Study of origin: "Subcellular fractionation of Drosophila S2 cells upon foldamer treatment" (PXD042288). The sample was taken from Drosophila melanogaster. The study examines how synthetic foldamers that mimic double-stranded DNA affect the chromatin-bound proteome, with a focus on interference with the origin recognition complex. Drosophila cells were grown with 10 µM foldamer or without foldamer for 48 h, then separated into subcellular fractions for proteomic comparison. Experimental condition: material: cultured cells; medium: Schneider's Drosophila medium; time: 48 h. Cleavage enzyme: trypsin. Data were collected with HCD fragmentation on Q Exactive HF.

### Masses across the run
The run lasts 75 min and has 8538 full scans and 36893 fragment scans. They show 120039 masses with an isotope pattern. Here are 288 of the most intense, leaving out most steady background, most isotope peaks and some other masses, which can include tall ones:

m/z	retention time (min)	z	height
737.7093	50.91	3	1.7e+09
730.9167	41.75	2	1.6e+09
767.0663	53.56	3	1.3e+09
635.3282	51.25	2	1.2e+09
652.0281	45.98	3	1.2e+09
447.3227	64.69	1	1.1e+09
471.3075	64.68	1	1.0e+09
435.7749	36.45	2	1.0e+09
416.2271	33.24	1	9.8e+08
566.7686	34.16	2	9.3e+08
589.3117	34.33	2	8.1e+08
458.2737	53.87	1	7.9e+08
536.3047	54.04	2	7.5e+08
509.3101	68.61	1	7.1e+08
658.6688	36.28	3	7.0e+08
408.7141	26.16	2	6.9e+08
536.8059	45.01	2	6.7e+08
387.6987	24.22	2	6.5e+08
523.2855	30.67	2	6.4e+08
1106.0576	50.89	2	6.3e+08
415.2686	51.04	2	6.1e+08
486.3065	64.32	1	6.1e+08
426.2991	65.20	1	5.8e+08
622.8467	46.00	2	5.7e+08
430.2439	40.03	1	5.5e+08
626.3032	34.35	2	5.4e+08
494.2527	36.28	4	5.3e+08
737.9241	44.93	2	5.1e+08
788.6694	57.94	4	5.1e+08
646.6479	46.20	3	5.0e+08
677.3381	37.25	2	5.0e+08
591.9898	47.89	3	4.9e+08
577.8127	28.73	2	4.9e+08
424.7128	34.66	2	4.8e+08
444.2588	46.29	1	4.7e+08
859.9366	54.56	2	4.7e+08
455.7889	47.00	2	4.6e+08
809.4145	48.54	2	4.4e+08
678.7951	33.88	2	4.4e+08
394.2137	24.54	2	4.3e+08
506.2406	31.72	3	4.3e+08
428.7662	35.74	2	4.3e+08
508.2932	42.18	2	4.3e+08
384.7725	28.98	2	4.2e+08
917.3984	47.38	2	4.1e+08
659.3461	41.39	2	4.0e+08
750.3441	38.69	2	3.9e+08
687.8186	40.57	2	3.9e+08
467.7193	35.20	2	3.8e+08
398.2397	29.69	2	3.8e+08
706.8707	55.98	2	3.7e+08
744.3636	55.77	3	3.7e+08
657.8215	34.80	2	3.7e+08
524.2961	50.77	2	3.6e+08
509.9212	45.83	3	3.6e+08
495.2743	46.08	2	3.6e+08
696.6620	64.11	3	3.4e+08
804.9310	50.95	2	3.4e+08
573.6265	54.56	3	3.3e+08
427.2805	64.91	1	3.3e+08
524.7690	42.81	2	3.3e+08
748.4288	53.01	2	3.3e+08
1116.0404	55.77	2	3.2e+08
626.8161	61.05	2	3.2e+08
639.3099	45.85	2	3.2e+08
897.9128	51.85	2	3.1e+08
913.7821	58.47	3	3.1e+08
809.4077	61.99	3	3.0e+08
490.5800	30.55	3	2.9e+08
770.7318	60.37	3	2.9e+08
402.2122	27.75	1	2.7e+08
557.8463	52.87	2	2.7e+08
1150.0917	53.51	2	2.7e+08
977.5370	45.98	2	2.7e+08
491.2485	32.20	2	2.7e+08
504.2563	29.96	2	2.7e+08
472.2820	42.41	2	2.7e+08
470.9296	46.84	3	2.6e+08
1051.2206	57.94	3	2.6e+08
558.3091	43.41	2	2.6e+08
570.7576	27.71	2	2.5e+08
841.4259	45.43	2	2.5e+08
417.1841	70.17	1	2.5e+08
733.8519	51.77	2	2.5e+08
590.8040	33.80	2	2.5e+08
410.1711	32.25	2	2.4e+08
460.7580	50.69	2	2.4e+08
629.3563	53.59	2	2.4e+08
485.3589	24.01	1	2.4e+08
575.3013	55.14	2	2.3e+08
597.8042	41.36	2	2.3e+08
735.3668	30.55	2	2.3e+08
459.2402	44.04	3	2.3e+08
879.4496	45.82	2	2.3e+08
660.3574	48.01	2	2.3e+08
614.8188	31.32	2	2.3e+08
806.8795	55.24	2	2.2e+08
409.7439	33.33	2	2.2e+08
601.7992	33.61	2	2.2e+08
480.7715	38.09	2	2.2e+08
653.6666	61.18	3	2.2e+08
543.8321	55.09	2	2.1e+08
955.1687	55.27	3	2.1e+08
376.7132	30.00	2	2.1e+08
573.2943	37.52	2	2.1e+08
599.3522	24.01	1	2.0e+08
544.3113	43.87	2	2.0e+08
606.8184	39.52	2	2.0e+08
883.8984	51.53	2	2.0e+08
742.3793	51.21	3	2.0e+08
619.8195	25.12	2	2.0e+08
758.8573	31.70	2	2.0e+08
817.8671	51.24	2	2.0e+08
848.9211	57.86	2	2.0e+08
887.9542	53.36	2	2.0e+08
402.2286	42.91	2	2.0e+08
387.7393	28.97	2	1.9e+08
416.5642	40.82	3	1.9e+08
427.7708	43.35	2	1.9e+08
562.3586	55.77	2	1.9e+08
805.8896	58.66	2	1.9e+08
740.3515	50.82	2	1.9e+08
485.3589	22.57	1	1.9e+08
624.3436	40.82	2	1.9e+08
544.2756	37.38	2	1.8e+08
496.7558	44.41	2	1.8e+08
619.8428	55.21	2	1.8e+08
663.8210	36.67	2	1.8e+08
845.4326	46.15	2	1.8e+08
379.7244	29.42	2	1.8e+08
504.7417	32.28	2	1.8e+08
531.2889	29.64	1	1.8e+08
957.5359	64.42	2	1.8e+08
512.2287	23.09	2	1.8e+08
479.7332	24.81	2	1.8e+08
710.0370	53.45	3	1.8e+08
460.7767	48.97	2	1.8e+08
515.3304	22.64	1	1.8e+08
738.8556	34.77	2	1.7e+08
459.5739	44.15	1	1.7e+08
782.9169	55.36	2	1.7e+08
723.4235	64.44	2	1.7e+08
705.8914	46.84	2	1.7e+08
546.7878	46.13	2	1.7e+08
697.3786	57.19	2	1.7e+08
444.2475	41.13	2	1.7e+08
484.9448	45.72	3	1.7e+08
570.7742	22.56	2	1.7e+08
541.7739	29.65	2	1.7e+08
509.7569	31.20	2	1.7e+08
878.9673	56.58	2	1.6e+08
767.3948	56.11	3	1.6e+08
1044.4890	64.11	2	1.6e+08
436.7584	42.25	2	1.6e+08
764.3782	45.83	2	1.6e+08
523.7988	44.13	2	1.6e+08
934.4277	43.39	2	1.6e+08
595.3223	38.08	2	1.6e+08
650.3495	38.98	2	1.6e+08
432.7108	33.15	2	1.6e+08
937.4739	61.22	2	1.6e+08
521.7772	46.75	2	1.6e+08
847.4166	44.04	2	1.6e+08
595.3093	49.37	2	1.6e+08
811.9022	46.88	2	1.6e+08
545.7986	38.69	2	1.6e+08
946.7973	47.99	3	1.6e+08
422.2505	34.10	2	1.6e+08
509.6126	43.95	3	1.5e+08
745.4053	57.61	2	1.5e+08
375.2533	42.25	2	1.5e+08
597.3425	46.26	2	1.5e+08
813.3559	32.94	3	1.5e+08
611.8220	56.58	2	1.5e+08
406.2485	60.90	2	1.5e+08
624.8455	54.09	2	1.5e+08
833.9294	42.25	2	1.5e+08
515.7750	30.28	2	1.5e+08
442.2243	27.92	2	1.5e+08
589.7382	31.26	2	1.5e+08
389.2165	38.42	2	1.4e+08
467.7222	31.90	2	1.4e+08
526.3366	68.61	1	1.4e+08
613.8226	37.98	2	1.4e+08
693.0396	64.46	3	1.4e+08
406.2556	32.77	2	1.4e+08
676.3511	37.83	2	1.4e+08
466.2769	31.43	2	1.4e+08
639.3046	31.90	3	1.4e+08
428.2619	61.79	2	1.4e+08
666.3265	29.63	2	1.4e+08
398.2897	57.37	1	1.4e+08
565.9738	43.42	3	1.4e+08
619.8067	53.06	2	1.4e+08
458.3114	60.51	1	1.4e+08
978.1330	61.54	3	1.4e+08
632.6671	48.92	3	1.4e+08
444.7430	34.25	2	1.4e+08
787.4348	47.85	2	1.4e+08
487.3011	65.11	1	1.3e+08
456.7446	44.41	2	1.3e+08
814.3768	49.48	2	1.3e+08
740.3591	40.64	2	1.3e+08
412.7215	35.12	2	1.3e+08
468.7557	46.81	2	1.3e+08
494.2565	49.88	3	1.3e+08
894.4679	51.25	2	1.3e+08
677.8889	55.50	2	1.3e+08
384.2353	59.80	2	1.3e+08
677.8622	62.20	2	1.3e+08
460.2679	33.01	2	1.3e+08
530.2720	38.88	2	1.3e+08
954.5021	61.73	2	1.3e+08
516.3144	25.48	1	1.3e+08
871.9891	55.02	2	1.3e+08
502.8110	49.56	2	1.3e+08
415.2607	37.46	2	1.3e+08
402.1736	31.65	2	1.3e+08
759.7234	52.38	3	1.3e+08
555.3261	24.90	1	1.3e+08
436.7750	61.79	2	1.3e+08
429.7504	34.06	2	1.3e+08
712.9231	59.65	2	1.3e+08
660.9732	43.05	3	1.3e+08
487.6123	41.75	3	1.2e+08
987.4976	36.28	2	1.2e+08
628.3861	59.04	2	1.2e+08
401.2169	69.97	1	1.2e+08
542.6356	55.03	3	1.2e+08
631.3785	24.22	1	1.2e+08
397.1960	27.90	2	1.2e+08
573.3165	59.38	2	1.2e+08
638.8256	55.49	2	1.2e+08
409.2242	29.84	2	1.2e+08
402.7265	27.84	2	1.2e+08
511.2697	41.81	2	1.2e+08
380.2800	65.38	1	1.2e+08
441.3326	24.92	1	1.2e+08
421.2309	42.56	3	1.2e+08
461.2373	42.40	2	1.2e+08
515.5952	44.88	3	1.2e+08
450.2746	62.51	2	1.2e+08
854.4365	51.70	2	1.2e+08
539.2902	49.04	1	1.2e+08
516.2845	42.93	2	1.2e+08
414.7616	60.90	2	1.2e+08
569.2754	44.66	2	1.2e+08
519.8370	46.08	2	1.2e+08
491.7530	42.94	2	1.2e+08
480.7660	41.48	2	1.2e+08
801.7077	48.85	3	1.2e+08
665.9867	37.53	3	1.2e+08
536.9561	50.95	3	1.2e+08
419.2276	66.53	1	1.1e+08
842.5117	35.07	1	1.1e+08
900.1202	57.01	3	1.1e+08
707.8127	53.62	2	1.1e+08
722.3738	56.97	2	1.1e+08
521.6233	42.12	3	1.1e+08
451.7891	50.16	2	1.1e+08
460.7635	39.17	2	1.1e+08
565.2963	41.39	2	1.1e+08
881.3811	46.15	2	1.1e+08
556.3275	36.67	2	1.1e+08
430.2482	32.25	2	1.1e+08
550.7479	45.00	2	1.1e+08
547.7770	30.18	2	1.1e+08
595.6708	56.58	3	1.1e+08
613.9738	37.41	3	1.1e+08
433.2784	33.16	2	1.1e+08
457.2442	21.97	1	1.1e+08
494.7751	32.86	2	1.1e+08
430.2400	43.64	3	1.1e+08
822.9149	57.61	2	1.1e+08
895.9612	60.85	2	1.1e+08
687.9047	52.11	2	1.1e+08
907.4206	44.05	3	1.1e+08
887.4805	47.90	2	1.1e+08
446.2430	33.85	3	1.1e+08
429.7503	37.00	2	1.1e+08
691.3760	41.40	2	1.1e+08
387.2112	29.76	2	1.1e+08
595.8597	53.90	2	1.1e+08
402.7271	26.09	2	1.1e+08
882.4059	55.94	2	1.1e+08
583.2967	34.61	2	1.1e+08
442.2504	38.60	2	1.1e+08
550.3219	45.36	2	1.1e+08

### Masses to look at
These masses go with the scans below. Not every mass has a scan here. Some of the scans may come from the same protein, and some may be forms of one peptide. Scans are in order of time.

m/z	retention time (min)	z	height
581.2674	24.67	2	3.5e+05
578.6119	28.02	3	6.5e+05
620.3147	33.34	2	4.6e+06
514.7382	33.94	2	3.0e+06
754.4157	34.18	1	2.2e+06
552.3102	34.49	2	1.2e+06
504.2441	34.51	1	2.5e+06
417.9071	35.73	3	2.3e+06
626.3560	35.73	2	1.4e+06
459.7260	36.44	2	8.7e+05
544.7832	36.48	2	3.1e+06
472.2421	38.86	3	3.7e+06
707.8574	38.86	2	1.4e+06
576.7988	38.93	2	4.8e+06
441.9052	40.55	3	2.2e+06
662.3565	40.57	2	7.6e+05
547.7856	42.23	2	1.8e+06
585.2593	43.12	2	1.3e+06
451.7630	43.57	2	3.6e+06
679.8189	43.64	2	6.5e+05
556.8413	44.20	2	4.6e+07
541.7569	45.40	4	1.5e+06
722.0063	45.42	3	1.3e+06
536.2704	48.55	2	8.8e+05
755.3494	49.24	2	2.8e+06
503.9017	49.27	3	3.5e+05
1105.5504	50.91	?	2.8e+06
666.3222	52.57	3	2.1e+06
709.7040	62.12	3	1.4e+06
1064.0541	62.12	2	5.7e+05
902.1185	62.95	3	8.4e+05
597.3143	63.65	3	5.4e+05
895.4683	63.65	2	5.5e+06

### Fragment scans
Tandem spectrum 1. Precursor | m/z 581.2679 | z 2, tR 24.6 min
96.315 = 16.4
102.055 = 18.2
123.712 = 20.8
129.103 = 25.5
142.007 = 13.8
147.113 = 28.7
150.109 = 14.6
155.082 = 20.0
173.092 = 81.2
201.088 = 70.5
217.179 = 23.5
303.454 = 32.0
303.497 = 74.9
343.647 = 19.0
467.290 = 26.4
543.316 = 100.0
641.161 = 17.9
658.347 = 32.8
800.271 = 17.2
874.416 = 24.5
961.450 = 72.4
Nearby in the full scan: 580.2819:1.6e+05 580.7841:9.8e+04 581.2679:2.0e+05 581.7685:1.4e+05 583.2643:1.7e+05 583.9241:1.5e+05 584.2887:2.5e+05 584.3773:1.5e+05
Fragment ions:
147.11: y1 +K
543.32: y5
658.35: y6 +D
874.42: y8 +SE
961.45: y9 +S
201.09: b2 +AE
129.10: y1-H2O
173.09: a2
102.06: immonium E
Candidate peptides: {"AESSEDPEAVK": 0.99}
From: Histidine protein methyltransferase 1 homolog (Dmel\CG17219, Q9VQK8)

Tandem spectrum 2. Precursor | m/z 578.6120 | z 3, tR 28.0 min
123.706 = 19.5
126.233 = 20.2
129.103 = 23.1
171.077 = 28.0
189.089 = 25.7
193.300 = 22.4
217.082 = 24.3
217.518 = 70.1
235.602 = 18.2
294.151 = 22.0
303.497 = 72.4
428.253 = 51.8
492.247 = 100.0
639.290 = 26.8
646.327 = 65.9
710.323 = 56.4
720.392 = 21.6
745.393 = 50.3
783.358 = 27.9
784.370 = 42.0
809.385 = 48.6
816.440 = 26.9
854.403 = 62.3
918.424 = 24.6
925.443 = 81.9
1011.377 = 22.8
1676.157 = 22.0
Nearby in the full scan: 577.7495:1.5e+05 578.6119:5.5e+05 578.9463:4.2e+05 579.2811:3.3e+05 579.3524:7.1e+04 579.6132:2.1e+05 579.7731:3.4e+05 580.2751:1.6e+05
Fragment ions:
294.15: y2 +M(+15.99)K
492.25: y4 +PT
639.29: y5 +M(+15.99)
710.32: y6 +A
809.39: y7 +V
217.08: b2 +TD
783.36: b7
854.40: b8 +A
925.44: b9 +A
129.10: y1-H2O
428.25: y4-CH4SO
646.33: y6-CH4SO
745.39: y7-CH4SO
189.09: a2
Candidate peptides: {"TDVTHTQAAVAM(+15.99)PTM(+15.99)K": 0.99}
From: Probable methylmalonate-semialdehyde/malonate-semialdehyde dehydrogenase [acylating], mitochondrial (CG17896, Q7KW39)

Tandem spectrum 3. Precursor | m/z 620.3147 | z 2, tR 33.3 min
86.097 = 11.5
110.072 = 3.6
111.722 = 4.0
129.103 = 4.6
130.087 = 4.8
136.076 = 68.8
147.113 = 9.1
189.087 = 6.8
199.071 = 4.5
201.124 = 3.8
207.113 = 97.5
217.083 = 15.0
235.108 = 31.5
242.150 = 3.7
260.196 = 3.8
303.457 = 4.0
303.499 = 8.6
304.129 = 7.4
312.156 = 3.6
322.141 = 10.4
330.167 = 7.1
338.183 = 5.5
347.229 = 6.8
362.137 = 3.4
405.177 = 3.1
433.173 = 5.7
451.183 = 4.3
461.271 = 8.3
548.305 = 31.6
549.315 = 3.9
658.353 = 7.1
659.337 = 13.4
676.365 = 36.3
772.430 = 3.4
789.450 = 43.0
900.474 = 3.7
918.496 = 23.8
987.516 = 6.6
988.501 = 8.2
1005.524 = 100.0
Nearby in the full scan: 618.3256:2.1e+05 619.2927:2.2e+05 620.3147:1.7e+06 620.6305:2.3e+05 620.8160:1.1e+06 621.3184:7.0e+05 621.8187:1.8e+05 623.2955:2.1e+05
Fragment ions:
147.11: y1 +K
260.20: y2 +L
347.23: y3 +S
461.27: y4 +N
548.31: y5 +S
676.37: y6 +Q
789.45: y7 +L
918.50: y8 +E
1005.52: y9 +S
235.11: b2 +AY
322.14: b3 +S
451.18: b4 +E
129.10: y1-H2O
130.09: y1-NH3
658.35: y6-H2O
659.34: y6-NH3
772.43: y7-NH3
900.47: y8-H2O
987.52: y9-H2O
988.50: y9-NH3
304.13: b3-H2O
433.17: b4-H2O
207.11: a2
189.09: internal SE-CO
199.07: internal SE-H2O
201.12: internal SL
217.08: internal SE
242.15: internal LQ
312.16: internal SEL-H2O
330.17: internal SEL
86.10: immonium L/I
136.08: immonium Y
Candidate peptides: {"AYSELQSNSLK": 0.99}
From: Protein nessun dorma (nesd, Q9VIP0)

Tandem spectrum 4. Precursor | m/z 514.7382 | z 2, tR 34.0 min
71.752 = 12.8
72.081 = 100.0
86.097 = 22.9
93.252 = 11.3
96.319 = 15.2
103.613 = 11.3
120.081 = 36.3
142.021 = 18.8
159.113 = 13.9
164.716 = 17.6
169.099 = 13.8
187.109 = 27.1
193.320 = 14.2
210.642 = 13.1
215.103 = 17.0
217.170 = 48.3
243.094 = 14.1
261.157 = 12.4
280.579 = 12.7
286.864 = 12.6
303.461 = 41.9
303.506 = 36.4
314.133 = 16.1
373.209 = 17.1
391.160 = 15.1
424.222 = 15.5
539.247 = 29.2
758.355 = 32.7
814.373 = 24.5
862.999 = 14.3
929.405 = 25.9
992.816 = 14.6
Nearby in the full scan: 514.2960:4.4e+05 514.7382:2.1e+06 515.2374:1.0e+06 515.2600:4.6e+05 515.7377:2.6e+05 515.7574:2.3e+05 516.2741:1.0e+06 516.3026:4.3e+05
Fragment ions:
261.16: y2 +NK
424.22: y3 +Y
539.25: y4 +D
814.37: y6 +FQ
929.41: y7 +D
215.10: b2 +VD
187.11: a2
391.16: internal DFQ
72.08: immonium V
120.08: immonium F
Candidate peptides: {"VDFQDYNK": 0.99}
From: Histidine protein methyltransferase 1 homolog (Dmel\CG17219, Q9VQK8)

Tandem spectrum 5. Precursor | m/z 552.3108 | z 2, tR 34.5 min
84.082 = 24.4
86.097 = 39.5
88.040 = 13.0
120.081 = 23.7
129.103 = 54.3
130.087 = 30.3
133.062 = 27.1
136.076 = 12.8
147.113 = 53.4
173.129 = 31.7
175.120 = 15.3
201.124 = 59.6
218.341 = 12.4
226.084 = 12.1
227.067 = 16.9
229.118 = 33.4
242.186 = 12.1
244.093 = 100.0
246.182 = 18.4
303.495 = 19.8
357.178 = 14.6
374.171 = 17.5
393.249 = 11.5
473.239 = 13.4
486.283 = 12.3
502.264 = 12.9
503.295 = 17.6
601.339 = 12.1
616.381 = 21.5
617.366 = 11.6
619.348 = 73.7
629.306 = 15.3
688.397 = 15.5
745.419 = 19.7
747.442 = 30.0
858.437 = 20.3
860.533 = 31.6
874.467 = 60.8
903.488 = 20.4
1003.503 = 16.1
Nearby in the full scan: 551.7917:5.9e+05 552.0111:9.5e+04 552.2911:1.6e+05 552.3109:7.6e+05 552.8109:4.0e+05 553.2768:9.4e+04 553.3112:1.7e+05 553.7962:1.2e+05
Fragment ions:
147.11: y1 +K
246.18: y2 +V
393.25: y3 +F
619.35: y5 +PE
747.44: y6 +K
860.53: y7 +L
244.09: b2 +DQ
357.18: b3 +L
858.44: b7
129.10: y1-H2O
130.09: y1-NH3
601.34: y5-H2O
486.28: y8-NH3++
226.08: b2-H2O
227.07: b2-NH3
88.04: a1
242.19: internal LK
374.17: internal PEF
473.24: internal PEFV
502.26: internal KPEF
84.08: immonium K-NH3
86.10: immonium L/I
120.08: immonium F
Candidate peptides: {"DQLKPEFVK": 0.99}
From: Glutathione S-transferase D5 (GstD5, Q9VG95)
Likely co-fragmented peptide: VEEEINTLR, 2+, precursor 551.79. Ions: y1 175.12, b2 229.12, y4 503.30, y5 616.38, y6 745.42, y7 874.47, y8 1003.50

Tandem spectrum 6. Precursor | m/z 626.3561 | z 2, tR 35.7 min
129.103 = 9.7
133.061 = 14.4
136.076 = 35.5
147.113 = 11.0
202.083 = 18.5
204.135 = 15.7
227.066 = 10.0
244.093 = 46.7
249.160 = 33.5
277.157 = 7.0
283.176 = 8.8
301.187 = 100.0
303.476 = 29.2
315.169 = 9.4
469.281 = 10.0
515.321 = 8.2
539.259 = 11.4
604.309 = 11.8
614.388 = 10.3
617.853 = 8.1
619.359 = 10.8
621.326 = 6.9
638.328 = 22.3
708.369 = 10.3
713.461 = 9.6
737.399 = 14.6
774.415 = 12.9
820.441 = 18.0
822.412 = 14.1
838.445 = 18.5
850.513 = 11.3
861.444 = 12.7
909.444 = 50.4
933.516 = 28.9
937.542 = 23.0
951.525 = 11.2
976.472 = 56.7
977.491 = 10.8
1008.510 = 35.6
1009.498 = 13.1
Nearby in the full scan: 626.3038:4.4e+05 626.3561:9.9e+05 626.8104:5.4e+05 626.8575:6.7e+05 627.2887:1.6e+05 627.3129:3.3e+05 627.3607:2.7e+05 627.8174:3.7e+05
Fragment ions:
147.11: y1 +K
204.14: y2 +G
301.19: y3 +P
515.32: y5 +TL
614.39: y6 +V
713.46: y7 +V
850.51: y8 +H
937.54: y9 +S
469.28: y9++
202.08: b2 +NS
315.17: b3 +I
539.26: b5 +SH
638.33: b6 +V
737.40: b7 +V
838.45: b8 +T
951.53: b9 +L
129.10: y1-H2O
283.18: y3-H2O
820.44: b8-H2O
933.52: b9-H2O
617.85: precursor-NH3++
Candidate peptides: {"NSISHVVTLPGK": 0.99}
From: Protein nessun dorma (nesd, Q9VIP0)
Likely co-fragmented peptide: DQVSNSAFVER, 2+, precursor 626.31. Ions: b2 244.09, y6 708.37, y7 822.41, y8 909.44, y9 1008.51

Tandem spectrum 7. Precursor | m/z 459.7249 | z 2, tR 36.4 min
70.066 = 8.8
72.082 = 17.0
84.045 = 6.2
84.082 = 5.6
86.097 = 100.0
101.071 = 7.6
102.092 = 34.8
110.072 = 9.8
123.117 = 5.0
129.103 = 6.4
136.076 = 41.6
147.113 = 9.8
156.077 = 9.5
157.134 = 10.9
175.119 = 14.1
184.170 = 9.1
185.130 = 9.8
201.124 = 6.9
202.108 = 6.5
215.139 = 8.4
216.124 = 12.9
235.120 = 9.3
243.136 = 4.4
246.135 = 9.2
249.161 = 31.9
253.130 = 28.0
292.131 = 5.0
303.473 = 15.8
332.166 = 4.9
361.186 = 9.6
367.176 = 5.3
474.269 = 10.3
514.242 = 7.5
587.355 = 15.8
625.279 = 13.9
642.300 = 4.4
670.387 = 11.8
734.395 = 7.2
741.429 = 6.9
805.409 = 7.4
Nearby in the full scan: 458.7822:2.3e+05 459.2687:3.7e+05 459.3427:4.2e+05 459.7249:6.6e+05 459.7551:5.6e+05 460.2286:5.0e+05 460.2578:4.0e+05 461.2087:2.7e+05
Fragment ions:
156.08: y1 +H
253.13: y2 +P
367.18: y3 +N
514.24: y4 +F
642.30: y5 +Q
235.12: y2-H2O
625.28: y5-NH3
249.16: a2
292.13: internal YQ
70.07: immonium P
84.05: immonium Q-NH3
86.10: immonium L/I
101.07: immonium Q
110.07: immonium H
136.08: immonium Y
Candidate peptides: {"LYQFNPH": 0.90}
From: Eukaryotic translation initiation factor 3 subunit K (eIF3k, Q9W2D9)

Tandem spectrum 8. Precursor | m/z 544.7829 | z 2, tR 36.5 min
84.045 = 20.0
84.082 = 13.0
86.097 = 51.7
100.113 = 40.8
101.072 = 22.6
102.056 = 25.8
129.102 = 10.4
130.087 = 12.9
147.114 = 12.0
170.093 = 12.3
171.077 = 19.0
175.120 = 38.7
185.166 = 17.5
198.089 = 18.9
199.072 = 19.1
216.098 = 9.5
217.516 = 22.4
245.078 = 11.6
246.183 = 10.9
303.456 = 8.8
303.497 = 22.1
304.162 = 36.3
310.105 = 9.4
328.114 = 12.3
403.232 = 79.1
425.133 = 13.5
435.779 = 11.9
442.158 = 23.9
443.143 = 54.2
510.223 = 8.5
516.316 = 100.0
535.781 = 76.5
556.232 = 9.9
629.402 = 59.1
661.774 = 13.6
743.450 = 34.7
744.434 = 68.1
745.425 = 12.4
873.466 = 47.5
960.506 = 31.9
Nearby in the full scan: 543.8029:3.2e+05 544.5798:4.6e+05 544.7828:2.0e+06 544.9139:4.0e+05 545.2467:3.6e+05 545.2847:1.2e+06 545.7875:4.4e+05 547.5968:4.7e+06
Fragment ions:
175.12: y1 +R
304.16: y2 +E
403.23: y3 +V
516.32: y4 +L
629.40: y5 +L
744.43: y6 +D
873.47: y7 +E
960.51: y8 +S
216.10: b2 +QS
198.09: b2-H2O
199.07: b2-NH3
328.11: b3-NH3
442.16: b4-H2O
443.14: b4-NH3
556.23: b5-NH3
101.07: a1
535.78: precursor-H2O++
245.08: internal ED
84.05: immonium E-H2O
86.10: immonium L/I
102.06: immonium E
Candidate peptides: {"QSEDLLVER": 0.99}
From: Protein nessun dorma (nesd, Q9VIP0)

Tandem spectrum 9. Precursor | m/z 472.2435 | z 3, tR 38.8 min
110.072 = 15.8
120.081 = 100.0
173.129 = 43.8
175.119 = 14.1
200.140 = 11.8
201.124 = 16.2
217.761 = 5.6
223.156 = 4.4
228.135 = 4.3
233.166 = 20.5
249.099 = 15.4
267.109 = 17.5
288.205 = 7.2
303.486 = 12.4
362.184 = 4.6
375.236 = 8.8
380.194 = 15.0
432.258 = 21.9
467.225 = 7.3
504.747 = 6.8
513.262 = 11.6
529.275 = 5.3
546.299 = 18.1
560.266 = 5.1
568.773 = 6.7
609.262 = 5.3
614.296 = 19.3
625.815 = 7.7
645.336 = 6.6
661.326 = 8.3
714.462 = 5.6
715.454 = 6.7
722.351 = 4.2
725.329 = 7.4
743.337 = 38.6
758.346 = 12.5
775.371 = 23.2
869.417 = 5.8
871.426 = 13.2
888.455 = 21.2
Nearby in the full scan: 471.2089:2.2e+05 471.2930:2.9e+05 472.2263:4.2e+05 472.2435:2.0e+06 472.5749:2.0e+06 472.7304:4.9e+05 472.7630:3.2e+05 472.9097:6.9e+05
Fragment ions:
175.12: y1 +R
288.21: y2 +L
375.24: y3 +S
432.26: y4 +G
546.30: y5 +N
661.33: y6 +D
775.37: y7 +N
888.46: y8 +L
513.26: y9++ +H
869.42: b7
529.28: y5-NH3
758.35: y7-NH3
871.43: y8-NH3
504.75: y9-NH3++
568.77: y10-H2O++
625.82: y11-NH3++
233.17: a2
173.13: internal SL-CO
200.14: internal LN-CO
201.12: internal SL
228.14: internal LN
249.10: internal EH-H2O
267.11: internal EH
362.18: internal LEH-H2O
380.19: internal LEH
110.07: immonium H
120.08: immonium F
Candidate peptides: {"FLEHLNDNGSLR": 0.90}
From: Protein nessun dorma (nesd, Q9VIP0)

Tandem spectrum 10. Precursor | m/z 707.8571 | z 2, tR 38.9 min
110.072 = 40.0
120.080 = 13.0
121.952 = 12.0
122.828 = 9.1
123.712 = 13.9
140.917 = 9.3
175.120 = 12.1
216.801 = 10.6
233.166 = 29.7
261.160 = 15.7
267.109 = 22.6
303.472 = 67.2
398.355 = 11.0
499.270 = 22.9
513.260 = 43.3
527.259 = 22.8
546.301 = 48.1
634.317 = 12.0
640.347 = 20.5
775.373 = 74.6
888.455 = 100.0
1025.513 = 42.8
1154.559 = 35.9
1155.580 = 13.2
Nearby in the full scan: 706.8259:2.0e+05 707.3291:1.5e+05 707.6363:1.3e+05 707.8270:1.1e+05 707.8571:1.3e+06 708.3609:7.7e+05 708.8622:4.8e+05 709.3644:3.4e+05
The same neutral mass as scan 9, in a different charge state and at about the same time. The peaks in common include scan 9's y1, y5, y7, y8 and y9++.
Fragment ions:
175.12: y1 +R
546.30: y5
775.37: y7 +ND
888.46: y8 +L
1025.51: y9 +H
513.26: y9++
1154.56: y10 +E
261.16: b2 +FL
527.26: b4 +EH
640.35: b5 +L
233.17: a2
499.27: a4
267.11: internal EH
110.07: immonium H
120.08: immonium F
Candidate peptides: {"FLEHLNDNGSLR": 0.99}
From: Protein nessun dorma (nesd, Q9VIP0)

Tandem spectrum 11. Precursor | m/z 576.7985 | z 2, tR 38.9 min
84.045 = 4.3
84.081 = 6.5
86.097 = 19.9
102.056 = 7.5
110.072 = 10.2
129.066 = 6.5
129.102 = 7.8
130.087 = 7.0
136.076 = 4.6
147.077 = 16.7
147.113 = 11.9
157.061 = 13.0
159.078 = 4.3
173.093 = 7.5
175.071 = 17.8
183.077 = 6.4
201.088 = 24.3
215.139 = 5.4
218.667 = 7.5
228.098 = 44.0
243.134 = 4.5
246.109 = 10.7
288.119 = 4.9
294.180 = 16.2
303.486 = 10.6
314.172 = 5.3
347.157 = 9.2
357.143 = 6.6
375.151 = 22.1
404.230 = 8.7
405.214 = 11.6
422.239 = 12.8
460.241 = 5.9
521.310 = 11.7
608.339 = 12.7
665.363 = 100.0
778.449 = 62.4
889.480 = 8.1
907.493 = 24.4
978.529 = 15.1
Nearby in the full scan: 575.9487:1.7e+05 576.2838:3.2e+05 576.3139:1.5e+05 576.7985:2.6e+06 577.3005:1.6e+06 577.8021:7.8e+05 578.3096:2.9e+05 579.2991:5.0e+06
Fragment ions:
147.11: y1 +K
294.18: y2 +F
422.24: y3 +Q
521.31: y4 +V
608.34: y5 +S
665.36: y6 +G
778.45: y7 +L
907.49: y8 +E
978.53: y9 +A
175.07: b2 +SS
246.11: b3 +A
375.15: b4 +E
129.10: y1-H2O
130.09: y1-NH3
404.23: y3-H2O
405.21: y3-NH3
889.48: y8-H2O
157.06: b2-H2O
228.10: b3-H2O
357.14: b4-H2O
147.08: a2
347.16: a4
159.08: internal SA
173.09: internal AE-CO
183.08: internal AE-H2O
201.09: internal AE
215.14: internal EL-CO
243.13: internal EL
288.12: internal SAE
314.17: internal AEL
84.05: immonium E-H2O
84.08: immonium K-NH3
86.10: immonium L/I
102.06: immonium E
Candidate peptides: {"SSAELGSVQFK": 0.99}
From: Protein nessun dorma (nesd, Q9VIP0)

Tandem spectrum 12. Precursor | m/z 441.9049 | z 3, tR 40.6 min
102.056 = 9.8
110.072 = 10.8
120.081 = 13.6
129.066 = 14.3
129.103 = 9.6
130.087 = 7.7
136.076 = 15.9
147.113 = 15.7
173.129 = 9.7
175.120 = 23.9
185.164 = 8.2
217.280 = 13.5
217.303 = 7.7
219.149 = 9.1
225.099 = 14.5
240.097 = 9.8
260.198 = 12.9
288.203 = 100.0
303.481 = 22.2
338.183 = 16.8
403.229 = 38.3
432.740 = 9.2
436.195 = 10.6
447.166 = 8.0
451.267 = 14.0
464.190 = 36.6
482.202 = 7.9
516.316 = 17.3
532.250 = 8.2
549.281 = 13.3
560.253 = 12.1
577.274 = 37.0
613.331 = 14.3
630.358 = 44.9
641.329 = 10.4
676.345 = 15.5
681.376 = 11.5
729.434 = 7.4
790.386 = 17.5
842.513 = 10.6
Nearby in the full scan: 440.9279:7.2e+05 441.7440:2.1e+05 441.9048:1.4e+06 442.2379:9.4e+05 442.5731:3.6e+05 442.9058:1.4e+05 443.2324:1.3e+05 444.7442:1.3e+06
Fragment ions:
175.12: y1 +R
288.20: y2 +L
403.23: y3 +D
516.32: y4 +L
630.36: y5 +N
729.43: y6 +V
842.51: y7 +L
482.20: b4
613.33: y5-NH3
240.10: b2-H2O
464.19: b4-H2O
577.27: b5-H2O
676.35: b6-H2O
790.39: b7-H2O
102.06: a1
225.10: internal SH
338.18: internal SHL
110.07: immonium H
Candidate peptides: {"EQSHLVNLDLR": 0.99}
From: Histidine protein methyltransferase 1 homolog (Dmel\CG17219, Q9VQK8)

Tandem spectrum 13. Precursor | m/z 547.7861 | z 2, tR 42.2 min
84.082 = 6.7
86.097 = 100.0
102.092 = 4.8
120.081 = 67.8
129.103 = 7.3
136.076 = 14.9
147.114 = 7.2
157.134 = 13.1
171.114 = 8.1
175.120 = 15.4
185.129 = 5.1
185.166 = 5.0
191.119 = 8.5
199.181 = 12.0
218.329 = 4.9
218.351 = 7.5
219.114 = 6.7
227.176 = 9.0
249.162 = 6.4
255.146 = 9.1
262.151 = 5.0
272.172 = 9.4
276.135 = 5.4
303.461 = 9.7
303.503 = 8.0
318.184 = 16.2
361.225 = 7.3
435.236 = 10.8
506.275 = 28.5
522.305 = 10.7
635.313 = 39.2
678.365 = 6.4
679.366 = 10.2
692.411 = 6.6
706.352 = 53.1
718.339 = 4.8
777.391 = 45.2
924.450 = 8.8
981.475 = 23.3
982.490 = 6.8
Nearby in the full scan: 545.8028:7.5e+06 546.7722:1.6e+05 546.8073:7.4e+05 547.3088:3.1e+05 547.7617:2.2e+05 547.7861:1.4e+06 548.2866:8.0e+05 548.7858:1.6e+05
Fragment ions:
175.12: y1 +R
272.17: y2 +P
435.24: y3 +Y
506.28: y4 +A
635.31: y5 +E
706.35: y6 +A
777.39: y7 +A
924.45: y8 +F
981.48: y9 +G
171.11: b2 +LG
318.18: b3 +F
255.15: y2-NH3
191.12: internal FA-CO
219.11: internal FA
276.14: internal GFA
86.10: immonium L/I
120.08: immonium F
136.08: immonium Y
Candidate peptides: {"LGFAAEAYPR": 0.99}
From: Actin-related protein 10, isoform A (Arp10, Q9VWE8)

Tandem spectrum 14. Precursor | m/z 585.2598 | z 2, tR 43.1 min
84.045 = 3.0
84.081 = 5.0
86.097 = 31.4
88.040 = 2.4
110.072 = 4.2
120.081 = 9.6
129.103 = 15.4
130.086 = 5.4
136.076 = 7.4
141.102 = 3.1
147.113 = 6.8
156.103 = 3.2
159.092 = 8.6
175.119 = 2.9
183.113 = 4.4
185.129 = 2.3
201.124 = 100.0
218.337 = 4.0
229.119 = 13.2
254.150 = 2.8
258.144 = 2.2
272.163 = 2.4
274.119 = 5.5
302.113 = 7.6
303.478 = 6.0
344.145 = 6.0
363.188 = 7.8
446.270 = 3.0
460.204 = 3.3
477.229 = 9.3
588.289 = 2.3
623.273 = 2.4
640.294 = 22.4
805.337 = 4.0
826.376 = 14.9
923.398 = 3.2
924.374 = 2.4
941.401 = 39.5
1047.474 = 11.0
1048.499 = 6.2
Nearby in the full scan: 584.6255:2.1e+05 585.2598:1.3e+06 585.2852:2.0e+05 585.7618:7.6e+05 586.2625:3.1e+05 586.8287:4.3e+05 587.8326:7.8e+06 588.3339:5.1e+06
Fragment ions:
147.11: y1 +K
363.19: y3 +SE
477.23: y4 +N
640.29: y5 +Y
826.38: y6 +W
941.40: y7 +D
229.12: b2 +DI
344.15: b3 +D
129.10: y1-H2O
130.09: y1-NH3
258.14: y2-H2O
460.20: y4-NH3
623.27: y5-NH3
923.40: y7-H2O
924.37: y7-NH3
88.04: a1
201.12: a2
274.12: internal DW-CO
302.11: internal DW
84.05: immonium E-H2O
84.08: immonium K-NH3
86.10: immonium L/I
136.08: immonium Y
159.09: immonium W
Candidate peptides: {"DIDWYNSEK": 0.99}
From: Histidine protein methyltransferase 1 homolog (Dmel\CG17219, Q9VQK8)

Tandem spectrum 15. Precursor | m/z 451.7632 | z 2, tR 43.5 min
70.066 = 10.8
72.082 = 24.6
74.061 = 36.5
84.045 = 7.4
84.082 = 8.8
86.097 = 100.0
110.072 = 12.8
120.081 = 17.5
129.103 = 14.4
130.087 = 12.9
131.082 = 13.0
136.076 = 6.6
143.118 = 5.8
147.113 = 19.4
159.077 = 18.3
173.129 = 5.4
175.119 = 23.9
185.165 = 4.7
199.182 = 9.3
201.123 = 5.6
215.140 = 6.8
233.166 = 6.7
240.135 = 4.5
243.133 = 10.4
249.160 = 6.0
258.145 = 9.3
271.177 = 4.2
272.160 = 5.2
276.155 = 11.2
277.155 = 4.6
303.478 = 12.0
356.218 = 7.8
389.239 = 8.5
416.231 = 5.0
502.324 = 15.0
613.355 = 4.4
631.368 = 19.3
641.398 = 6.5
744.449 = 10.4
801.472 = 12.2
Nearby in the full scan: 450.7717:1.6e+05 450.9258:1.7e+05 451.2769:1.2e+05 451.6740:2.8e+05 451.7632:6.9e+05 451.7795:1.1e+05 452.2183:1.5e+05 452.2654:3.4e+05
Fragment ions:
147.11: y1 +K
276.16: y2 +E
389.24: y3 +L
502.32: y4 +L
631.37: y5 +E
744.45: y6 +L
801.47: y7 +G
159.08: b2 +TG
272.16: b3 +L
129.10: y1-H2O
130.09: y1-NH3
258.15: y2-H2O
613.36: y5-H2O
74.06: a1
131.08: a2
215.14: internal LE-CO
243.13: internal LE
356.22: internal LEL
84.05: immonium E-H2O
84.08: immonium K-NH3
86.10: immonium L/I
Candidate peptides: {"TGLELLEK": 0.99}
From: Protein nessun dorma (nesd, Q9VIP0)

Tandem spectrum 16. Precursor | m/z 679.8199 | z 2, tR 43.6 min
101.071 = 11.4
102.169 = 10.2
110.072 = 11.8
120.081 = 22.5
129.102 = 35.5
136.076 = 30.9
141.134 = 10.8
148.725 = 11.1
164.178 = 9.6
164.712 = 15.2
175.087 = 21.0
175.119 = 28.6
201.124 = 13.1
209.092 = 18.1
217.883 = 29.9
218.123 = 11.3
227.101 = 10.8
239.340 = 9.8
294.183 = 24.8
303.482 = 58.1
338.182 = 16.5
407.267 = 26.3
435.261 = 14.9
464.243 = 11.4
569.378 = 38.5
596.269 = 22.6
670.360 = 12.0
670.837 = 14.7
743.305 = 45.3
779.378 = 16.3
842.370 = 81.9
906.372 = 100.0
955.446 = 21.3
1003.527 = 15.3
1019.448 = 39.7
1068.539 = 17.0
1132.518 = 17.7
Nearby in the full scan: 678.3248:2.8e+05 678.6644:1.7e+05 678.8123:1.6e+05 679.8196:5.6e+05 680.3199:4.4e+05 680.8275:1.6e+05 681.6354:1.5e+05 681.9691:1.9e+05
Fragment ions:
175.12: y1 +R
338.18: y2 +Y
596.27: y4 +EE
743.31: y5 +M(+15.99)
906.37: y6 +Y
1019.45: y7 +L
1132.52: y8 +L
227.10: b2 +EP
842.37: y6-CH4SO
955.45: y7-CH4SO
1068.54: y8-CH4SO
209.09: b2-H2O
435.26: b4-H2O
136.08: immonium Y
Candidate peptides: {"EPLLYM(+15.99)EEYR": 0.99}
From: DNA-directed RNA polymerases I and III subunit RPAC1 (Polr1C, Q9VMX3)

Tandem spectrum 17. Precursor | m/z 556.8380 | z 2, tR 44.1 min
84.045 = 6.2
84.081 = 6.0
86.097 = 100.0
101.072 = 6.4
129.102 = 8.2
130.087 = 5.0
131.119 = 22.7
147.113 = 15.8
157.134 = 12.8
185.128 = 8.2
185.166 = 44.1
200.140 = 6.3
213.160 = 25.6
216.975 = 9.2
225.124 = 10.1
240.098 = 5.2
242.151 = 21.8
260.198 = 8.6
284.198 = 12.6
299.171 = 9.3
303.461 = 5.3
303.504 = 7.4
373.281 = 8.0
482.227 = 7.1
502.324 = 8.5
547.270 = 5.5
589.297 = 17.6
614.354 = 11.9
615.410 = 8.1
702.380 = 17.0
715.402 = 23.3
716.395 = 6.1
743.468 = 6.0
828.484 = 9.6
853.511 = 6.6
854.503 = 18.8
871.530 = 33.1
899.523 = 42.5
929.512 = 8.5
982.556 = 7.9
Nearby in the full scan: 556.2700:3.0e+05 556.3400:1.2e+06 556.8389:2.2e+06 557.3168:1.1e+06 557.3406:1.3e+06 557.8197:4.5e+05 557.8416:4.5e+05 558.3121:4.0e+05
Fragment ions:
147.11: y1 +K
260.20: y2 +L
373.28: y3 +L
502.32: y4 +E
615.41: y5 +L
743.47: y6 +Q
871.53: y7 +Q
242.15: b2 +LQ
129.10: y1-H2O
130.09: y1-NH3
853.51: y7-H2O
854.50: y7-NH3
982.56: y8-NH3
225.12: b2-NH3
84.05: immonium E-H2O
84.08: immonium K-NH3
86.10: immonium L/I
101.07: immonium Q
Candidate peptides: {"LQQQLELLK": 0.99}
From: Protein nessun dorma (nesd, Q9VIP0)
Likely co-fragmented peptide: IVALTGPEALK, 2+, precursor 556.34. Ions: b2 213.16, b3 284.20, y6 614.35, y7 715.40, y8 828.48, y9 899.52

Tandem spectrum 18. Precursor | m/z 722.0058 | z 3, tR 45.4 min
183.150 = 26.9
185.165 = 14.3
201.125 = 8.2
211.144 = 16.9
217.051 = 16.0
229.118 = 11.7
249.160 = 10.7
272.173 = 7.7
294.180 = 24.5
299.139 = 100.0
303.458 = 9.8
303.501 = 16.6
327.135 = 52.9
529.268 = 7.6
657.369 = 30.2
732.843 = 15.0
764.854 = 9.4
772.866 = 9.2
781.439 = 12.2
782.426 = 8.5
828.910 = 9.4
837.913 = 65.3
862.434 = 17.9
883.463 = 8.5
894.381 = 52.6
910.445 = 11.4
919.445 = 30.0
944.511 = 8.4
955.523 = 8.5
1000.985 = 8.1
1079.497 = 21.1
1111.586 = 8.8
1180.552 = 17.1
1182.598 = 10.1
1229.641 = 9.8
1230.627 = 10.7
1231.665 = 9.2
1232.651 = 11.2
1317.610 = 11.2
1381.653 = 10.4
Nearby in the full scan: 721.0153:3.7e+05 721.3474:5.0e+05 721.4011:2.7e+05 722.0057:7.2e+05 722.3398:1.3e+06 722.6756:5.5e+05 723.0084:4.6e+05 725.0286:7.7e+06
Fragment ions:
294.18: y2 +FK
894.38: y8
1079.50: y10 +GK
1180.55: y11 +T
1317.61: y12 +H
732.84: y13++ +F
837.91: y15++ +PL
919.45: y16++ +Y
1000.99: y17++ +Y
327.14: b2 +YY
828.91: y15-H2O++
910.45: y16-H2O++
299.14: a2
183.15: internal PL-CO
211.14: internal PL
Candidate peptides: {"YYYPLFHTGKPGSDEDFK": 0.99}
From: Glutathione S-transferase D5 (GstD5, Q9VG95)

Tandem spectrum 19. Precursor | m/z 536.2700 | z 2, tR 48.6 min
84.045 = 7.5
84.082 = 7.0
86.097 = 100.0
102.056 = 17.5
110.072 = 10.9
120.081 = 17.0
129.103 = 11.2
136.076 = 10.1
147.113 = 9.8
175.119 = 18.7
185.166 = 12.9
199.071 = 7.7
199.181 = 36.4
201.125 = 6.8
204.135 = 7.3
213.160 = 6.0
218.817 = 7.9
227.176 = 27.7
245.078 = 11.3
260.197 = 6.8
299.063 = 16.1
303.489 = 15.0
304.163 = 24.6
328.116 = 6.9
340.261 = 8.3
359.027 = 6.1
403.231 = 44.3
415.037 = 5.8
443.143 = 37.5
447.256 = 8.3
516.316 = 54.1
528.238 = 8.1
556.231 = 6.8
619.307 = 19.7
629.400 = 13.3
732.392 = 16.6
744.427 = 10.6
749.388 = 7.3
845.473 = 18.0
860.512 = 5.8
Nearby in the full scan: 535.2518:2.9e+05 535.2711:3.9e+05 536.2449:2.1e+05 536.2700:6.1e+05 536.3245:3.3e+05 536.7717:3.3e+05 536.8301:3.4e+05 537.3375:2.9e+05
Relative to scan 8, this peptide measures about 17.03 Da lighter. The peaks in common include that scan's y1, y2, y3, y4, y5 and y6. Shifted by that mass: scan 8's b2 to 199.07.
Fragment ions:
175.12: y1 +R
304.16: y2 +E
403.23: y3 +V
516.32: y4 +L
629.40: y5 +L
744.43: y6 +D
199.07: b2 +(-17.03)-QS
328.12: b3 +E
443.14: b4 +D
556.23: b5 +L
84.05: a1
185.17: internal LV-CO
199.18: internal LL-CO
213.16: internal LV
227.18: internal LL
245.08: internal ED
86.10: immonium L/I
102.06: immonium E
Candidate peptides: {"(-17.03)-QSEDLLVER": 0.99}
From: Protein nessun dorma (nesd, Q9VIP0)

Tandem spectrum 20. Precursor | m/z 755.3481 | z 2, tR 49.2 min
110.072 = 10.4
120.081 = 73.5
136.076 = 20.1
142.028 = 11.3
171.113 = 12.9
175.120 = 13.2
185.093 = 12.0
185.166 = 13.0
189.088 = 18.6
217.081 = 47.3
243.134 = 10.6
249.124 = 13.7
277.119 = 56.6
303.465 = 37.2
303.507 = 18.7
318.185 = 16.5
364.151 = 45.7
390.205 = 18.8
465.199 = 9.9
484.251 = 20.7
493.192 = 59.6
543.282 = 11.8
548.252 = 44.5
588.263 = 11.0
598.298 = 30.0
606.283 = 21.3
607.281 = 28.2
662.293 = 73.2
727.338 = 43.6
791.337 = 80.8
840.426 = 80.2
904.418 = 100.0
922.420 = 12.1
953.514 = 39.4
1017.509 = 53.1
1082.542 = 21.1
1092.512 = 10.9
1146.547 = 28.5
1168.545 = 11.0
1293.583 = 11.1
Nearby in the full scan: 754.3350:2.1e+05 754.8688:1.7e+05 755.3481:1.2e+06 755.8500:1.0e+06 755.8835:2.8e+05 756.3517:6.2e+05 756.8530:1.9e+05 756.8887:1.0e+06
Fragment ions:
175.12: y1 +R
548.25: y4 +PEM(+15.99)
662.29: y5 +N
791.34: y6 +E
904.42: y7 +L
1017.51: y8 +I
1146.55: y9 +E
217.08: b2 +SE
364.15: b3 +F
493.19: b4 +E
606.28: b5 +I
484.25: y4-CH4SO
598.30: y5-CH4SO
727.34: y6-CH4SO
840.43: y7-CH4SO
1082.54: y9-CH4SO
588.26: b5-H2O
189.09: a2
465.20: a4
243.13: internal EI
249.12: internal EF-CO
277.12: internal EF
390.21: internal FEI
120.08: immonium F
Candidate peptides: {"SEFEILENPEM(+15.99)R": 0.99}
From: Protein nessun dorma (nesd, Q9VIP0)

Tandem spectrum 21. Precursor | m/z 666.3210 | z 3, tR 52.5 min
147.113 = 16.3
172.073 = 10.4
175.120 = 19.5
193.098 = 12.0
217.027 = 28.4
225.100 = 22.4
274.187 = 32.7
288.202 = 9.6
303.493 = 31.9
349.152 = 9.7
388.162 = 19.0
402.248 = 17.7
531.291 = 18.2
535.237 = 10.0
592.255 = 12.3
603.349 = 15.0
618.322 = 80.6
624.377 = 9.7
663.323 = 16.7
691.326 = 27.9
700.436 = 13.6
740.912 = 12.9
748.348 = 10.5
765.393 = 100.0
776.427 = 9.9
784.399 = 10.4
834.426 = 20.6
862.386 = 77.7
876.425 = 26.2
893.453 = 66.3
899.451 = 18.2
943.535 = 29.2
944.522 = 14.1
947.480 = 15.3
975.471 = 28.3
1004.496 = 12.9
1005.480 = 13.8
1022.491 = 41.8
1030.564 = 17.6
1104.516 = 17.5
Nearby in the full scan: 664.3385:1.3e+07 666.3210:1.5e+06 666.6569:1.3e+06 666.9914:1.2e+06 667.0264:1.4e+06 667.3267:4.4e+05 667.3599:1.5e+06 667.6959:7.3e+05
Fragment ions:
175.12: y1 +R
288.20: y2 +I
402.25: y3 +N
531.29: y4 +E
618.32: y5 +S
765.39: y6 +F
893.45: y7 +Q
1022.49: y8 +E
225.10: b2 +SH
388.16: b3 +Y
535.24: b4 +F
592.26: b5 +G
691.33: b6 +V
748.35: b7 +G
862.39: b9 +GG
975.47: b10 +L
1104.52: b11 +E
876.43: y7-NH3
1004.50: y8-H2O
1005.48: y8-NH3
947.48: a10
172.07: internal GGG
Candidate peptides: {"SHYFGVGGGLEQFSENIR": 0.99}
From: Histidine protein methyltransferase 1 homolog (Dmel\CG17219, Q9VQK8)

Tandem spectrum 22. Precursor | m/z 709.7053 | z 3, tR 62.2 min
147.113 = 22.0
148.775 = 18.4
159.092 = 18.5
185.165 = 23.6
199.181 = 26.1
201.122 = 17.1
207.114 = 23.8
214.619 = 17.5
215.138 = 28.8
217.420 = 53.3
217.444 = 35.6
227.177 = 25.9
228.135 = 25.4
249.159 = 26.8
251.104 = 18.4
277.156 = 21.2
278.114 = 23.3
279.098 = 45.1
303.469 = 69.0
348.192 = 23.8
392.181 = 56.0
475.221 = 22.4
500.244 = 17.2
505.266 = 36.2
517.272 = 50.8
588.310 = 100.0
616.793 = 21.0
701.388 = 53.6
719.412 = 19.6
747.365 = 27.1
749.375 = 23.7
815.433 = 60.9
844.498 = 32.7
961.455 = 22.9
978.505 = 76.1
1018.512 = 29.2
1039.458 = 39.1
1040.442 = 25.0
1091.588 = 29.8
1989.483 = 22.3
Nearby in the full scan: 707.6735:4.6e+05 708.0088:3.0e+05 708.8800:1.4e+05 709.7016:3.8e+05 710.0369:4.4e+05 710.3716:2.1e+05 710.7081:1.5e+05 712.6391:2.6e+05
Fragment ions:
147.11: y1 +K
517.27: y4 +NQQ
588.31: y5 +A
701.39: y6 +I
815.43: y7 +N
978.51: y8 +Y
1091.59: y9 +I
279.10: b2 +YD
392.18: b3 +L
505.27: b4 +I
500.24: y4-NH3
1018.51: b9-H2O
251.10: a2
199.18: internal LI-CO
215.14: internal LT
227.18: internal LI
228.14: internal NI
249.16: internal IY-CO
277.16: internal IY
278.11: internal YN
Candidate peptides: {"YDLILTSETIYNIANQQK": 0.99}
From: Histidine protein methyltransferase 1 homolog (Dmel\CG17219, Q9VQK8)

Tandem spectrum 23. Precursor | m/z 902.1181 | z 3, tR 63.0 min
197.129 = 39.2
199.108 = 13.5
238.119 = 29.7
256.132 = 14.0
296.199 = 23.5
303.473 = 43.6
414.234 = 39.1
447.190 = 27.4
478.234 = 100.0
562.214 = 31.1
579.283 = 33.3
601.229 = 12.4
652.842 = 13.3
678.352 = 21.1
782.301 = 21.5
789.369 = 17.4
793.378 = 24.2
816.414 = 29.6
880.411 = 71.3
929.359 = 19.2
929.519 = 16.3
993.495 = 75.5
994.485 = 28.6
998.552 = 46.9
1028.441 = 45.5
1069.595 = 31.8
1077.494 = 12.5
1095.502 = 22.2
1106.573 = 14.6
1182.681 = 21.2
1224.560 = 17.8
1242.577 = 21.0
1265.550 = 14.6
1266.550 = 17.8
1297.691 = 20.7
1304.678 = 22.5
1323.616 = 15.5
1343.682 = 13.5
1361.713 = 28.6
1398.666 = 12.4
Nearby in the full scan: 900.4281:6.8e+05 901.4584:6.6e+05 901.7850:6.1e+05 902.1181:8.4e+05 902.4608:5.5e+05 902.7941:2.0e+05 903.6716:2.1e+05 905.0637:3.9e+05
Fragment ions:
478.23: y4
579.28: y5 +T
678.35: y6 +V
793.38: y7 +D
880.41: y8 +S
993.50: y9 +L
1106.57: y10 +I
1304.68: y12 +PT
652.84: y12++
1361.71: y13 +G
1095.50: b10
1242.58: b11 +F
1398.67: b13 +VG
414.23: y4-CH4SO
816.41: y8-CH4SO
1343.68: y13-H2O
197.13: b2-H2O
296.20: b3-H2O
1077.49: b10-H2O
1224.56: b11-H2O
1323.62: b12-H2O
199.11: internal PT
238.12: internal GPT-H2O
256.13: internal GPT
447.19: internal PGYE
562.21: internal PGYED
Candidate peptides: {"ITVPGYEDGYFVGPTILSDVTPSM(+15.99)K isolated at M+2": 0.90}
From: Probable methylmalonate-semialdehyde/malonate-semialdehyde dehydrogenase [acylating], mitochondrial (CG17896, Q7KW39)

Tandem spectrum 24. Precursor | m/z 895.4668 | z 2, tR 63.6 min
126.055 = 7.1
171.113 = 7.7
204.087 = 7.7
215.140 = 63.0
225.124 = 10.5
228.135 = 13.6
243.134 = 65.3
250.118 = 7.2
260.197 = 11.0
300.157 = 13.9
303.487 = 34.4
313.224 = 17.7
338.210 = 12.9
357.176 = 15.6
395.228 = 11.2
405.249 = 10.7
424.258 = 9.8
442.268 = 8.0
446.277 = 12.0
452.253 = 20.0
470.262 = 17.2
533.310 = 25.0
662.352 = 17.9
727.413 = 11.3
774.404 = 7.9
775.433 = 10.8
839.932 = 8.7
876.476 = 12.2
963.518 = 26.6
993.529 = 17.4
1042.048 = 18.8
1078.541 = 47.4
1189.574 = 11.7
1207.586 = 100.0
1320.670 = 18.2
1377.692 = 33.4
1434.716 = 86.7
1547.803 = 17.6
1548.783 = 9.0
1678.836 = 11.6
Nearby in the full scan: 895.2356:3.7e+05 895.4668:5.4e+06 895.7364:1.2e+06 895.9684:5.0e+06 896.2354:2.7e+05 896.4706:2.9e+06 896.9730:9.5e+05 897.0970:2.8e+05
Fragment ions:
260.20: y2 +IK
446.28: y3 +W
533.31: y4 +S
662.35: y5 +E
775.43: y6 +L
876.48: y7 +T
963.52: y8 +S
1078.54: y9 +D
1207.59: y10 +E
1320.67: y11 +I
1377.69: y12 +G
1434.72: y13 +G
1547.80: y14 +L
774.40: y14++
243.13: b2 +EL
470.26: b5 +LGG
1189.57: y10-H2O
225.12: b2-H2O
338.21: b3-H2O
395.23: b4-H2O
452.25: b5-H2O
215.14: a2
442.27: a5
171.11: internal LG
228.14: internal LGG
300.16: internal GIE
357.18: internal GGIE
Candidate peptides: {"ELLGGIEDSTLESWIK": 0.99}
From: Eukaryotic translation initiation factor 3 subunit K (eIF3k, Q9W2D9)

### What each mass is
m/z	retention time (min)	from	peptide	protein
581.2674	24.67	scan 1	AESSEDPEAVK	Histidine protein methyltransferase 1 homolog (Q9VQK8)
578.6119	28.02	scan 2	TDVTHTQAAVAM(+15.99)PTM(+15.99)K	CG17896
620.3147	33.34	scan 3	AYSELQSNSLK	nesd
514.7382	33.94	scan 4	VDFQDYNK	Histidine protein methyltransferase 1 homolog (Q9VQK8)
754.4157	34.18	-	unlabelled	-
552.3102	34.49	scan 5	DQLKPEFVK	GstD5
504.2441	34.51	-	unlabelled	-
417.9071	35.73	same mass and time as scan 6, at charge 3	NSISHVVTLPGK	nesd
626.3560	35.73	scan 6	NSISHVVTLPGK	nesd
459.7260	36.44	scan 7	LYQFNPH	eIF3k
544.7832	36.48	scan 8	QSEDLLVER	nesd
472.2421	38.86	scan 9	FLEHLNDNGSLR	nesd
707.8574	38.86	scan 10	FLEHLNDNGSLR	nesd
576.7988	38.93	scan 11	SSAELGSVQFK	nesd
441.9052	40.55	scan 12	EQSHLVNLDLR	Histidine protein methyltransferase 1 homolog (Q9VQK8)
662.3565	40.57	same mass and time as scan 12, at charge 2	EQSHLVNLDLR	Histidine protein methyltransferase 1 homolog (Q9VQK8)
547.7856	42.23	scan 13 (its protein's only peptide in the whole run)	LGFAAEAYPR	Arp10 (rests on one peptide)
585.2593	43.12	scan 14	DIDWYNSEK	Histidine protein methyltransferase 1 homolog (Q9VQK8)
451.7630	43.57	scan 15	TGLELLEK	nesd
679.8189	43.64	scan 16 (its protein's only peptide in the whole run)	EPLLYM(+15.99)EEYR	Polr1C (rests on one peptide)
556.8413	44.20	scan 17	LQQQLELLK	nesd
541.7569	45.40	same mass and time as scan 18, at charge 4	YYYPLFHTGKPGSDEDFK	GstD5
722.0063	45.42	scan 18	YYYPLFHTGKPGSDEDFK	GstD5
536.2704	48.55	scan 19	(-17.03)-QSEDLLVER	nesd
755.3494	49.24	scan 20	SEFEILENPEM(+15.99)R	nesd
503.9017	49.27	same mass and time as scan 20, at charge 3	SEFEILENPEM(+15.99)R	nesd
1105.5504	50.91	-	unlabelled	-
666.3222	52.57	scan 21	SHYFGVGGGLEQFSENIR	Histidine protein methyltransferase 1 homolog (Q9VQK8)
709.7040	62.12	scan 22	YDLILTSETIYNIANQQK	Histidine protein methyltransferase 1 homolog (Q9VQK8)
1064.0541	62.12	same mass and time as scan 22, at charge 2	YDLILTSETIYNIANQQK	Histidine protein methyltransferase 1 homolog (Q9VQK8)
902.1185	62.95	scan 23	ITVPGYEDGYFVGPTILSDVTPSM(+15.99)K isolated at M+2	CG17896
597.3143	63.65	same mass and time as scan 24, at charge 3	ELLGGIEDSTLESWIK	eIF3k
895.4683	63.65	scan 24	ELLGGIEDSTLESWIK	eIF3k

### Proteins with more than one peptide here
- Scans 1, 4, 12, 14, 21 and 22: 6 peptides of Histidine protein methyltransferase 1 homolog (Dmel\CG17219, Q9VQK8). These scans cover residues 10-20, 40-48, 90-100, 166-173, 225-242 and 263-280 of its 307 residues.
- Scans 2 and 23: 2 peptides of Probable methylmalonate-semialdehyde/malonate-semialdehyde dehydrogenase [acylating], mitochondrial (CG17896, Q7KW39). These scans cover residues 374-398 and 505-520 of its 520 residues.
- Scans 3, 6, 8, 9, 10, 11, 15, 17, 19 and 20: 8 peptides of Protein nessun dorma (nesd, Q9VIP0). These scans cover residues 259-270, 272-282, 293-322, 364-375, 482-492 and 496-503 of its 602 residues.
- Scans 5 and 18: 2 peptides of Glutathione S-transferase D5 (GstD5, Q9VG95). These scans cover residues 37-45 and 111-128 of its 216 residues.
- Scans 7 and 24: 2 peptides of Eukaryotic translation initiation factor 3 subunit K (eIF3k, Q9W2D9). These scans cover residues 57-63 and 164-179 of its 222 residues.